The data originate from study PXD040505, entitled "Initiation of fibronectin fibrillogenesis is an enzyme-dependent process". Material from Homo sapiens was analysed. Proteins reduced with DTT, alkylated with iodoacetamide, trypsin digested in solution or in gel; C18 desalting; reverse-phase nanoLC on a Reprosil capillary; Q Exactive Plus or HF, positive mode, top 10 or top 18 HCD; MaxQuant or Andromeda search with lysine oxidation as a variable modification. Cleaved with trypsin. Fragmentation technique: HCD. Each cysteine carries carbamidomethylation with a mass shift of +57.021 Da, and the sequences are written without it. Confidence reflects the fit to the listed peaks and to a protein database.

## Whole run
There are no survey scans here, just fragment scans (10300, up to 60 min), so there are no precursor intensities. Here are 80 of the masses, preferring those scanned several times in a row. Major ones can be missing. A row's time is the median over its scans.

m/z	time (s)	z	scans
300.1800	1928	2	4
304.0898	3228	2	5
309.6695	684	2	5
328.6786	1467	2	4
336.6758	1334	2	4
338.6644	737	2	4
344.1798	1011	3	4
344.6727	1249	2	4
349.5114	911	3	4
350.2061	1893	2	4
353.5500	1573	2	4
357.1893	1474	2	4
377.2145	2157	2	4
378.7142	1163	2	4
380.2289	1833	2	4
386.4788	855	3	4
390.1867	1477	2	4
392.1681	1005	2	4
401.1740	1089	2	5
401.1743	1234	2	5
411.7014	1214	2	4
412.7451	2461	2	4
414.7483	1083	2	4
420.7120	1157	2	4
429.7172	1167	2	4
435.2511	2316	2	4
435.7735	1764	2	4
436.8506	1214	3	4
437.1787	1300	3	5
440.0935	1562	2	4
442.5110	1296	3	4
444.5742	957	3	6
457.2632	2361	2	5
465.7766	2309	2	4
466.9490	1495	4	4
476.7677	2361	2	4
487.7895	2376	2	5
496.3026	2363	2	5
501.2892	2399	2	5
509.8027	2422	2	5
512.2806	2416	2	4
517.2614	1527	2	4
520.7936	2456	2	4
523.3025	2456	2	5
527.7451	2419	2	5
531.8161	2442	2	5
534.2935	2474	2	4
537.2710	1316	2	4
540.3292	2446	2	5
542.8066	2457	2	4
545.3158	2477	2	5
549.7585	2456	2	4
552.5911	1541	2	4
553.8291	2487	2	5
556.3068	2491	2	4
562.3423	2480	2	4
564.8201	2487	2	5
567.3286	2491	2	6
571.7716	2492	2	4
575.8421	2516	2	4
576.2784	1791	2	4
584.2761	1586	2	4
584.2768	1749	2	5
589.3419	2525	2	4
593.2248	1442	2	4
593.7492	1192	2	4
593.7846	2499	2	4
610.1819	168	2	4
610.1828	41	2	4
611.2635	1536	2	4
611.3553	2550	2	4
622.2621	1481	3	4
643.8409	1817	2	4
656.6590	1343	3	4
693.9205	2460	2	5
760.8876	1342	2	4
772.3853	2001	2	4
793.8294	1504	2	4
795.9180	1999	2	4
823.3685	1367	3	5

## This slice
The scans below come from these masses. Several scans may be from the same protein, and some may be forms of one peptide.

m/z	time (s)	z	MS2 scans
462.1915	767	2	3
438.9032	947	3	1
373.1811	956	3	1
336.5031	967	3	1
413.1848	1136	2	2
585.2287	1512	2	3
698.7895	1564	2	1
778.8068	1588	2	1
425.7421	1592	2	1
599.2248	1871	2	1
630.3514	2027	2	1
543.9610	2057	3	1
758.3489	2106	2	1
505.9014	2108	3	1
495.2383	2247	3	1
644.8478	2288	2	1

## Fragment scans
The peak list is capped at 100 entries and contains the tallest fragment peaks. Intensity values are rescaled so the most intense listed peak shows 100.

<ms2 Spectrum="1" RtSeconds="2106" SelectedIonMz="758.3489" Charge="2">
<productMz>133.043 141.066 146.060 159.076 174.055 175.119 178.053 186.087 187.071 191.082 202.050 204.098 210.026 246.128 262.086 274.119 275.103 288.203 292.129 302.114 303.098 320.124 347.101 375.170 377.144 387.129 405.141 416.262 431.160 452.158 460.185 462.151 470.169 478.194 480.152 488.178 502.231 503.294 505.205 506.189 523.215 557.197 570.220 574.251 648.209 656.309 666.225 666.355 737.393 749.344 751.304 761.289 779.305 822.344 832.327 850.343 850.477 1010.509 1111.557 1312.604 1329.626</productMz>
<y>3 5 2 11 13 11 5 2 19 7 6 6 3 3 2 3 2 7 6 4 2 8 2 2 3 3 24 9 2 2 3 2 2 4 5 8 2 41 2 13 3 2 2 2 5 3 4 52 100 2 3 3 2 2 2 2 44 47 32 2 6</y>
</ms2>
Peak assignments:
y1	175.119
y2	288.203
y3	416.262
y4	503.294
y5	666.355
y6	737.393
y7	850.477
y8	1010.509
y9	1111.557
y10	1329.626
b2	187.071
b3	405.141
b4	506.189
b5	666.225
b6	779.305
b7	850.343
y10-NH3	1312.604
y10-H2O++	656.309
b3-H2O	387.129
b4-H2O	488.178
b5-H2O	648.209
b6-H2O	761.289
b7-H2O	832.327
a2	159.076
a3	377.144
a4	478.194
a6	751.304
a7	822.344
precursor-H2O++	749.344
TC internal	262.086
W(diox)T-CO internal	292.129
W(diox)T-H2O internal	302.114
W(diox)T internal	320.124
TCI internal	375.170
W(diox)TC internal	480.152
immonium C(cam)	133.043
ID: GEW(diox)TCIAYSQLR
Confidence: 90%
Source protein: Fibronectin (FN1, P02751)

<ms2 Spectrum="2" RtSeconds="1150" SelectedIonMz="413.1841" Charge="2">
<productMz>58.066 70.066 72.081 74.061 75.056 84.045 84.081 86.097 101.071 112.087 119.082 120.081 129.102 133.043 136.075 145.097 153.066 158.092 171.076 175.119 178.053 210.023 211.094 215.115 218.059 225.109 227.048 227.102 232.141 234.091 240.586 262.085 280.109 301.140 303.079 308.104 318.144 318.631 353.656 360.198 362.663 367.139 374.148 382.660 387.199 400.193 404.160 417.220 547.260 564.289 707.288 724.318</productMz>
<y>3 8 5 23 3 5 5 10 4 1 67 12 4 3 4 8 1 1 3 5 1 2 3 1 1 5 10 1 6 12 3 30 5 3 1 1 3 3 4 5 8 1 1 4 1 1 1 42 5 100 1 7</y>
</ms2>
Peak assignments:
y1	175.119
y2	232.141
y3	360.198
y4	417.220
y5	564.289
y6	724.318
y6++	362.663
b2	262.085
y1-NH3	158.092
y2-NH3	215.115
y4-NH3	400.193
y5-NH3	547.260
y6-NH3	707.288
a1	74.061
a2	234.091
CF-CO internal	280.109
CF internal	308.104
immonium Q-NH3	84.045
immonium Q	101.071
immonium R-NH3	112.087
immonium F	120.081
immonium C(cam)	133.043
ID: TCFGQGR
Confidence: 99%
Source protein: Fibronectin (FN1, P02751)

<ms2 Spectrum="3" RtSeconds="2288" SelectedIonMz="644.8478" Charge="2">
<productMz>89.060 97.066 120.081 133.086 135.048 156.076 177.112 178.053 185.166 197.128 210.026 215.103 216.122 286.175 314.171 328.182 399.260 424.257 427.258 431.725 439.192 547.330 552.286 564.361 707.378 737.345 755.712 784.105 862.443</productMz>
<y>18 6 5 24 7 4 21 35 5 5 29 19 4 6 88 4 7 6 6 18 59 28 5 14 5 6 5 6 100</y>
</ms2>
Peak assignments:
y1	156.076
y4	439.192
y5	552.286
y8	862.443
y8++	431.725
b2	215.103
b3	314.171
b4	427.258
a3	286.175
a4	399.260
PV internal	197.128
IPVN internal	424.257
ID: VDVIPVNLPGEH
Confidence: 99%
Source protein: Fibronectin (FN1, P02751)

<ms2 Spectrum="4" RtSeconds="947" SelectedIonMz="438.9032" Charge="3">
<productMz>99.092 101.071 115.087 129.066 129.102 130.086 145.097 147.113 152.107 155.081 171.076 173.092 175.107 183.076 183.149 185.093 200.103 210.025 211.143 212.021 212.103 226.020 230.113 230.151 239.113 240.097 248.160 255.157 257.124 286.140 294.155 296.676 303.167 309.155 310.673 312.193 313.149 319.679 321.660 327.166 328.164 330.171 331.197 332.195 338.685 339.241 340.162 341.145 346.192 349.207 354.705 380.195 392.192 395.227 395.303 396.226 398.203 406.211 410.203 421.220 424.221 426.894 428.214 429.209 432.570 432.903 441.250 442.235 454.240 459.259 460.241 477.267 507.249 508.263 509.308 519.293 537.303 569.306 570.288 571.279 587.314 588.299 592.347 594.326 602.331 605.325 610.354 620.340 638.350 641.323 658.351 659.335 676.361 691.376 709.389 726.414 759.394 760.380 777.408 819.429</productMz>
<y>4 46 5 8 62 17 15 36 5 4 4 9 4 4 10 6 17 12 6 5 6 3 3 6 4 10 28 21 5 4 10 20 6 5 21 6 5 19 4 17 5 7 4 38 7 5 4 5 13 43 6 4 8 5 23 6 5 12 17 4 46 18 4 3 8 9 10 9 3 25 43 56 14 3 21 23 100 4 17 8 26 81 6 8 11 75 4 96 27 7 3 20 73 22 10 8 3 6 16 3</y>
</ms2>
Peak assignments: no assignments
ID: unidentified

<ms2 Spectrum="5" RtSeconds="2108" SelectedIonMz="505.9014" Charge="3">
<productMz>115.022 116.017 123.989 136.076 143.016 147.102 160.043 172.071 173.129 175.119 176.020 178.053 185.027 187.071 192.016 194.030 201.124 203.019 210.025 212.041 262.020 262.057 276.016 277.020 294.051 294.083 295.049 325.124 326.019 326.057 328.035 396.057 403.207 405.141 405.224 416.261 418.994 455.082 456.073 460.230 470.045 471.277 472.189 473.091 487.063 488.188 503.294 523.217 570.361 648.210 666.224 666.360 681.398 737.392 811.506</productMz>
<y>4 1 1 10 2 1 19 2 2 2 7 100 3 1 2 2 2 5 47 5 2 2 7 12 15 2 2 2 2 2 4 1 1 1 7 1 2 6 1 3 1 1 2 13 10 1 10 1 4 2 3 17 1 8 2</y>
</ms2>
Peak assignments:
y1	175.119
y3	416.261
y4	503.294
y5	666.360
y6	737.392
b2	187.071
b3	405.141
b5	666.224
b5-H2O	648.210
immonium Y	136.076
ID: GEW(diox)TCIAYSQLR
Confidence: 40%
Source protein: Fibronectin (FN1, P02751), if the peptide is right

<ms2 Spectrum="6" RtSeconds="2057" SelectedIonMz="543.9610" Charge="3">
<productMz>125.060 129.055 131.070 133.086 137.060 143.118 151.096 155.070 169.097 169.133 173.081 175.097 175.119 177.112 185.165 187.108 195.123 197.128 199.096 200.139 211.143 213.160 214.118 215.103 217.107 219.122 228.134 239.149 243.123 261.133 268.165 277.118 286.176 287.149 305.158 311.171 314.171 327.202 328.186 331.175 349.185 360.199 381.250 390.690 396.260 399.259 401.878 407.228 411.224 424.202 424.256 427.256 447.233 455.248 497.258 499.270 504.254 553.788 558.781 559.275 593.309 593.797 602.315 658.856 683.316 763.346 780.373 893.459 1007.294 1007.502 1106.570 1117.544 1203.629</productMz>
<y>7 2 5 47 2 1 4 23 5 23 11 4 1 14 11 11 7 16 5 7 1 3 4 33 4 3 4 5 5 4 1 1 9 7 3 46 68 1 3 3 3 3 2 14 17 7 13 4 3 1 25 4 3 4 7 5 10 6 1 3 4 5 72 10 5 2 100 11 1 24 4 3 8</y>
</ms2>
Compared with scan 3, this peptide measures about 341.18 Da heavier. The peaks in common include scan 3's b2, b3 and b4. Shifted by that mass, divided by the ion's charge: that scan's y1 to 497.258 (y4 here), y4 to 780.373 (y7 here), y5 to 893.459 (y8 here), y8 to 1203.629 (y11 here), y8++ to 602.315 (y11++ here).
Peak assignments:
y1	175.119
y3	360.199
y4	497.258
y6	683.316
y7	780.373
y7++	390.690
y8	893.459
y8++	447.233
y9	1007.502
y9++	504.254
y10	1106.570
y10++	553.788
y11	1203.629
y11++	602.315
y12++	658.856
b2	215.103
b3	314.171
b4	427.256
y7-NH3	763.346
y11-H2O++	593.309
y11-NH3++	593.797
a2	187.108
a3	286.176
a4	399.259
PV-CO internal	169.133
VI-CO internal	185.165
PV internal	197.128
NL-CO internal	200.139
IP internal	211.143
VI internal	213.160
VN internal	214.118
NL internal	228.134
LPG internal	268.165
PVN internal	311.171
VNL internal	327.202
DVI internal	328.186
IPVN internal	424.256
ID: VDVIPVNLPGEHGQR
Confidence: 99%
Source protein: Fibronectin (FN1, P02751)

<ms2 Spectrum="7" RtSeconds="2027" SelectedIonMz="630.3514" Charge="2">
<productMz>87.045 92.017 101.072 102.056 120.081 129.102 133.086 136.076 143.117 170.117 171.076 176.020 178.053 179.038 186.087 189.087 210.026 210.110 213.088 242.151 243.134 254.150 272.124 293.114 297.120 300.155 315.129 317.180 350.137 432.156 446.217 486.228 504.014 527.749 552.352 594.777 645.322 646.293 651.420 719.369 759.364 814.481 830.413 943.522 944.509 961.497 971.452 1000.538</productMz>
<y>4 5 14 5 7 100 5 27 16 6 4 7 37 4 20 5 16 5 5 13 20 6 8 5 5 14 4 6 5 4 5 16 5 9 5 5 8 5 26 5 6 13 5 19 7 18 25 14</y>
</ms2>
Peak assignments:
y3	317.180
y4	446.217
y9	961.497
b6	552.352
b7	651.420
b8	814.481
b9	943.522
b10	1000.538
y2-H2O	242.151
y2-NH3	243.134
y3-NH3	300.155
a2	143.117
PGV internal	254.150
EGQ-H2O internal	297.120
EGQ internal	315.129
PGVVYE internal	645.322
immonium Q	101.072
immonium E	102.056
immonium Y	136.076
ID: GLKPGVVYEGQL
Confidence: 99%
Source protein: Fibronectin (FN1, P02751)

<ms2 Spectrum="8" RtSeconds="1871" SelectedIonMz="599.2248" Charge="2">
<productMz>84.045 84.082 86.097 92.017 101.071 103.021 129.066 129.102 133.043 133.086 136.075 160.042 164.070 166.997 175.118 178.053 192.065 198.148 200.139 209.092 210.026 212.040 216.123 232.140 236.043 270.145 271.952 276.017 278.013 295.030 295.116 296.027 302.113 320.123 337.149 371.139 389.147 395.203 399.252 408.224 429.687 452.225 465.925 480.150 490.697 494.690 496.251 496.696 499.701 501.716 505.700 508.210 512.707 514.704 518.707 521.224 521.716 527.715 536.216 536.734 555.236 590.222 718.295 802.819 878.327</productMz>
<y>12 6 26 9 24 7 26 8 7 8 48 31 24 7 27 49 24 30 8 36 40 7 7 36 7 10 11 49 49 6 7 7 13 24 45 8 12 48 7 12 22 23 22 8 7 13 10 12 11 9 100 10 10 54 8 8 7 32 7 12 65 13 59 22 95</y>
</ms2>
Peak assignments:
y1	175.118
y2	232.140
y3	395.203
y4	555.236
y5	718.295
y6	878.327
b1	192.065
b2	320.123
b3	480.150
b2-H2O	302.113
a1	164.070
precursor-H2O++	590.222
immonium Q-NH3	84.045
immonium Q	101.071
immonium C(cam)	133.043
immonium Y	136.075
ID: (fo)-YQCYCYGR
Confidence: 90%
Source protein: Fibronectin (FN1, P02751)

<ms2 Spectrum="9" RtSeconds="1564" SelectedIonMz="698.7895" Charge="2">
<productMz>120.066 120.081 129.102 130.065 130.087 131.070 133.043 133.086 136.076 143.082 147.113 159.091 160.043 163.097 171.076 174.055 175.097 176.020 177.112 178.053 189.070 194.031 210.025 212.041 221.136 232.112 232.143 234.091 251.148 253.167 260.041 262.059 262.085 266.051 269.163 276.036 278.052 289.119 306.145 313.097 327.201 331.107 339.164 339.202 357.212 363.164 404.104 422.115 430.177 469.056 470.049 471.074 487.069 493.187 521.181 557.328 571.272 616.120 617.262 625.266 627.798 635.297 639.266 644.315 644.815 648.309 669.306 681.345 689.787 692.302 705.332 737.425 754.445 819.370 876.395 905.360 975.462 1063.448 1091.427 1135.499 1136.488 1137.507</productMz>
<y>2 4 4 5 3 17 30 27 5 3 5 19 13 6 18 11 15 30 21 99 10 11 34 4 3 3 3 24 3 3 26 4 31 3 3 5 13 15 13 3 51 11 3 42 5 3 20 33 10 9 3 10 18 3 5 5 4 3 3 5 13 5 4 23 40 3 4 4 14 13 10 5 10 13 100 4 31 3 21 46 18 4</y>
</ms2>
Peak assignments:
y1	120.066
y2	306.145
y5	648.309
y6	705.332
y7	819.370
y8	876.395
y9	975.462
y10	1135.499
b2	262.085
b3	422.115
b4	521.181
b8	905.360
b10	1091.427
b11++	639.266
b3-H2O	404.104
a1	133.043
a2	234.091
a4	493.187
precursor-H2O++	689.787
immonium W	159.091
ID: CTCVGNGRGEWT
Confidence: 99%
Source protein: Fibronectin (FN1, P02751)

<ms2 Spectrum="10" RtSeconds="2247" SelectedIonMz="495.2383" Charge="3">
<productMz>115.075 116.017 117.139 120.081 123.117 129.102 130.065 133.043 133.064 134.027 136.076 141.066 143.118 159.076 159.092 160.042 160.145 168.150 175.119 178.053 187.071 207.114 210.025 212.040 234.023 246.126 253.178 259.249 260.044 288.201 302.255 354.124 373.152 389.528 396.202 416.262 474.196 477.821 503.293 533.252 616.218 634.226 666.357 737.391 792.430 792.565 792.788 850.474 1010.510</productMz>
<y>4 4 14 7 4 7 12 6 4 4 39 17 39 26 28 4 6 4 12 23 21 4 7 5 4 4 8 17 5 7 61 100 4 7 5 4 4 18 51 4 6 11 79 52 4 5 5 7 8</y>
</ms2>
Compared with scan 1, the neutral mass is about 31.99 Da lighter. Recurring here: that scan's y1, y2, y3, y4, y5, y6, y7 and y8. Moved by the same mass: that scan's b3 to 373.152, b4 to 474.196, b5 to 634.226.
Peak assignments:
y1	175.119
y2	288.201
y3	416.262
y4	503.293
y5	666.357
y6	737.391
y7	850.474
y8	1010.510
b2	187.071
b3	373.152
b4	474.196
b5	634.226
b5-H2O	616.218
a2	159.076
immonium C(cam)	133.043
immonium Y	136.076
immonium W	159.092
ID: GEWTCIAYSQLR
Confidence: 99%
Source protein: Fibronectin (FN1, P02751)

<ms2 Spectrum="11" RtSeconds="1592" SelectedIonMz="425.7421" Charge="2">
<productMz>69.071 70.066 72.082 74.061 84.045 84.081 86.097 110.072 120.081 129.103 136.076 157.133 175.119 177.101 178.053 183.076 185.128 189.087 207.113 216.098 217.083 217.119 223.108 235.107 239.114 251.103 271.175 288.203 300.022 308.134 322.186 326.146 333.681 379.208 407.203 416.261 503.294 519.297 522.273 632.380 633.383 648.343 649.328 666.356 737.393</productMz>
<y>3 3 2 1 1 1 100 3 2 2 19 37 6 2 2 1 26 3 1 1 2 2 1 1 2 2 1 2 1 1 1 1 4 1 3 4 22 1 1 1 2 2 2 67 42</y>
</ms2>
Against scan 10, this peptide measures about 633.22 Da lighter. Recurring here: scan 10's y1, y2, y3, y4, y5 and y6.
Peak assignments:
y1	175.119
y2	288.203
y3	416.261
y4	503.294
y5	666.356
y5++	333.681
y6	737.393
b2	185.128
y2-NH3	271.175
y5-H2O	648.343
y5-NH3	649.328
a2	157.133
AY-CO internal	207.113
SQ internal	216.098
YS-CO internal	223.108
AY internal	235.107
YS internal	251.103
immonium Q-NH3	84.045
immonium L/I	86.097
immonium Y	136.076
ID: IAYSQLR
Confidence: 99%
Source protein: Fibronectin (FN1, P02751)

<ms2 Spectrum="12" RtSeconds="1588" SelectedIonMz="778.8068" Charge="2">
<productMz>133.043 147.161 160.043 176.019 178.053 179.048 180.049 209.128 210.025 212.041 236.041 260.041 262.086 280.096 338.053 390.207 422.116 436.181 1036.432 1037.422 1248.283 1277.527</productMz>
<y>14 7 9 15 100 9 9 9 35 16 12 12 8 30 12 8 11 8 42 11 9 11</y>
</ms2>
Relative to scan 9, this peptide measures about 160.03 Da heavier. Recurring here: scan 9's b2 and b3. Moved by the same mass: that scan's y1 to 280.096 (y2 here), y8 to 1036.432 (y9 here).
Peak assignments:
y1	179.048
y2	280.096
y9	1036.432
b2	262.086
b3	422.116
b11	1277.527
a1	133.043
ID: CTCVGNGRGEWTC
Confidence: 85%
Source protein: Fibronectin (FN1, P02751)

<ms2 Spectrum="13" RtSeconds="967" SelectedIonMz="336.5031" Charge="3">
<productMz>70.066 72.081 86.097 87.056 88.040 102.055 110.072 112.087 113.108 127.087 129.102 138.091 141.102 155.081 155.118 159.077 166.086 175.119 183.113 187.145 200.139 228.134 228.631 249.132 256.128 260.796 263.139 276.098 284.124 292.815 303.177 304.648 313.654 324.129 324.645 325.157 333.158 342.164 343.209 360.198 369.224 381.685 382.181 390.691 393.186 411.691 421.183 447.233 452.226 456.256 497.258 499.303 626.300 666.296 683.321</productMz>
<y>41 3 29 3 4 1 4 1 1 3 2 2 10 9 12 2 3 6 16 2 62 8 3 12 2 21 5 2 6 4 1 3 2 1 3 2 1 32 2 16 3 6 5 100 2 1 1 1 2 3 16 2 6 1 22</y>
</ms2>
Relative to scan 6, the neutral mass is about 622.37 Da lighter. The peaks in common include scan 6's y1, y3, y4, y6, y7++ and y8++.
Peak assignments:
y1	175.119
y2	303.177
y3	360.198
y4	497.258
y4++	249.132
y5	626.300
y5++	313.654
y6	683.321
y6++	342.164
y7++	390.691
y7+++	260.796
y8++	447.233
b2	228.134
y5-H2O++	304.648
y6-NH3	666.296
y6-H2O++	333.158
y7-H2O++	381.685
y7-NH3++	382.181
a1	87.056
a2	200.139
PG-CO internal	127.087
PG internal	155.081
PGE internal	284.124
GEH internal	324.129
PGEH internal	421.183
immonium P	70.066
immonium L/I	86.097
immonium E	102.055
immonium H	110.072
immonium R-NH3	112.087
ID: NLPGEHGQR
Confidence: 99%
Source protein: Fibronectin (FN1, P02751)

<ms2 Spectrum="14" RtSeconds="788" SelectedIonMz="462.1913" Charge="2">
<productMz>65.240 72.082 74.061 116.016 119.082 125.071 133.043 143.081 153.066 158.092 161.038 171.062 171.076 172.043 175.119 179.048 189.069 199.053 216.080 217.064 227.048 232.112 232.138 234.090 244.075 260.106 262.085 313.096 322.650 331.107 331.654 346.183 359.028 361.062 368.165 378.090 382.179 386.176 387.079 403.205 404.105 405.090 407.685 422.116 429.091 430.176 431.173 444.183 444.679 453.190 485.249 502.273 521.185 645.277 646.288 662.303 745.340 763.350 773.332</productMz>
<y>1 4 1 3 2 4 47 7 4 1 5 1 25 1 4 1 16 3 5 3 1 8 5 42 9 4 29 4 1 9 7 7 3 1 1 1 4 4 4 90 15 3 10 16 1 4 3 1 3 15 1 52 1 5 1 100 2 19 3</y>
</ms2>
Against scan 9, this peptide measures about 473.20 Da lighter. Recurring here: that scan's b2, b3 and b4. Moved by the same mass: scan 9's y5 to 175.119 (y1 here), y6 to 232.138 (y2 here), y8 to 403.205 (y4 here), y9 to 502.273 (y5 here), y10 to 662.303 (y6 here).
Peak assignments:
y1	175.119
y2	232.138
y3	346.183
y4	403.205
y5	502.273
y6	662.303
y6++	331.654
y7	763.350
y7++	382.179
b2	262.085
b3	422.116
b4	521.185
y1-NH3	158.092
y4-NH3	386.176
y5-NH3	485.249
y6-NH3	645.277
y7-H2O	745.340
b2-H2O	244.075
b3-H2O	404.105
a1	133.043
a2	234.090
precursor-H2O++	453.190
CV-CO internal	232.112
CV internal	260.106
CVGN internal	431.173
immonium V	72.082
immonium T	74.061
ID: CTCVGNGR
Confidence: 99%
Source protein: Fibronectin (FN1, P02751)

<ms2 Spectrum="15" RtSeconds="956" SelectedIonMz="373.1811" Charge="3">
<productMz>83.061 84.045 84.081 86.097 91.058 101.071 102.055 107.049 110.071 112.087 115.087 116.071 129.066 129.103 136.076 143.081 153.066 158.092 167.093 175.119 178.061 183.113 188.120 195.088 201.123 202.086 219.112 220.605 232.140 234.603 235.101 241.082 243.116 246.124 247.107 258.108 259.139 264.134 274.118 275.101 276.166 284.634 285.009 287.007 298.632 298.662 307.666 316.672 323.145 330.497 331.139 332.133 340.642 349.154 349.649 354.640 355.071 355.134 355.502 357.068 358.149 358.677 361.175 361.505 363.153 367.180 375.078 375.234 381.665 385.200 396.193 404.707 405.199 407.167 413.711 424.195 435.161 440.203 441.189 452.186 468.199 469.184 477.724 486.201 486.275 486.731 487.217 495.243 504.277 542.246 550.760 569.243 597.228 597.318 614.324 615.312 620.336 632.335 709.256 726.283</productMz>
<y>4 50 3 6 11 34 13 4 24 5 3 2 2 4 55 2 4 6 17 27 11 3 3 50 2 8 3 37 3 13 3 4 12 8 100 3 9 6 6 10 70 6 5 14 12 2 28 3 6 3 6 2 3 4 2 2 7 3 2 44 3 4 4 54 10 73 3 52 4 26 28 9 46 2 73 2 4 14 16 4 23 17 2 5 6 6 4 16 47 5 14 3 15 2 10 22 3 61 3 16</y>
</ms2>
Peak assignments:
y1	175.119
y2	276.166
y3	375.234
y3++	188.120
y4	504.277
y5	632.335
y5++	316.672
y6++	385.200
y7++	413.711
y8++	495.243
y8+++	330.497
b3	349.154
y1-NH3	158.092
y2-NH3	259.139
y5-H2O	614.324
y5-NH3	615.312
y5-H2O++	307.666
y7-H2O++	404.707
y7-NH3++	405.199
y8-NH3++	486.731
b2-H2O	274.118
b2-NH3	275.101
b3-H2O	331.139
b4-H2O	468.199
b4-NH3	469.184
b4-H2O++	234.603
b5-H2O++	298.632
b6-NH3	726.283
b6-H2O++	363.153
a1	101.071
a2	264.134
precursor-H2O+++	367.180
GH-CO internal	167.093
VT-H2O internal	183.113
GH internal	195.088
VT internal	201.123
QE internal	258.108
GHQ internal	323.145
YGH internal	358.149
GHQE internal	452.186
immonium E-H2O	84.045
immonium E	102.055
immonium H	110.071
immonium R-NH3	112.087
immonium Y	136.076
ID: QYGHQEVTR
Confidence: 99%
Source protein: Fibronectin (FN1, P02751)

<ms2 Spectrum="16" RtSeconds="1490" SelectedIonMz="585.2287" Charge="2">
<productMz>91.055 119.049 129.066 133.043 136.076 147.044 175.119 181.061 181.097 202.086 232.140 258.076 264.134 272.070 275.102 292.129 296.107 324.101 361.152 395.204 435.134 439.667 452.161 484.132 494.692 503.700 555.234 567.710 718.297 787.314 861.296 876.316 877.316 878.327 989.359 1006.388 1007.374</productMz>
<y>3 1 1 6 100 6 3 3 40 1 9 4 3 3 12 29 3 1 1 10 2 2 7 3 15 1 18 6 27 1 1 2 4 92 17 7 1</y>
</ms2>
Compared with scan 8, the neutral mass is about 27.99 Da lighter. Shared peaks include scan 8's y1, y2, y3, y4, y5 and y6. Shifted by that mass: scan 8's b2 to 292.129, b3 to 452.161.
Peak assignments:
y1	175.119
y2	232.140
y3	395.204
y4	555.234
y5	718.297
y6	878.327
y6++	439.667
y7	1006.388
y7++	503.700
b2	292.129
b3	452.161
y6-NH3	861.296
y7-NH3	989.359
b2-NH3	275.102
b3-NH3	435.134
a2	264.134
CY-CO internal	296.107
CY internal	324.101
CYC internal	484.132
immonium C(cam)	133.043
immonium Y	136.076
ID: YQCYCYGR
Confidence: 99%
Source protein: Fibronectin (FN1, P02751)

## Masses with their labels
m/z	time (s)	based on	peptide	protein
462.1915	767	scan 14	CTCVGNGR	FN1
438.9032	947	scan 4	no label	-
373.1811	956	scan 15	QYGHQEVTR	FN1
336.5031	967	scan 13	NLPGEHGQR	FN1
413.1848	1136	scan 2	TCFGQGR	FN1
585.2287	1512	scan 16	YQCYCYGR	FN1
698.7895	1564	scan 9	CTCVGNGRGEWT	FN1
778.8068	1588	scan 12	CTCVGNGRGEWTC	FN1
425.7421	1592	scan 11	IAYSQLR	FN1
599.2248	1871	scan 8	(fo)-YQCYCYGR	FN1
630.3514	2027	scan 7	GLKPGVVYEGQL	FN1
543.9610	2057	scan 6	VDVIPVNLPGEHGQR	FN1
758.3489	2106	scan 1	GEW(diox)TCIAYSQLR	FN1
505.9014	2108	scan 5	GEW(diox)TCIAYSQLR (only a guess)	FN1, if the peptide is right
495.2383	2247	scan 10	GEWTCIAYSQLR	FN1
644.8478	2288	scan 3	VDVIPVNLPGEH	FN1

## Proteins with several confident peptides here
- Scans 1, 2, 3, 6, 7, 8, 9, 10, 11, 12, 13, 14, 15 and 16: 12 peptides of Fibronectin (FN1, P02751). These scans cover residues 496-515, 544-550, 585-592, 670-681, 686-694 and 939-953 of its 2477 residues. Scan 5 may belong here too.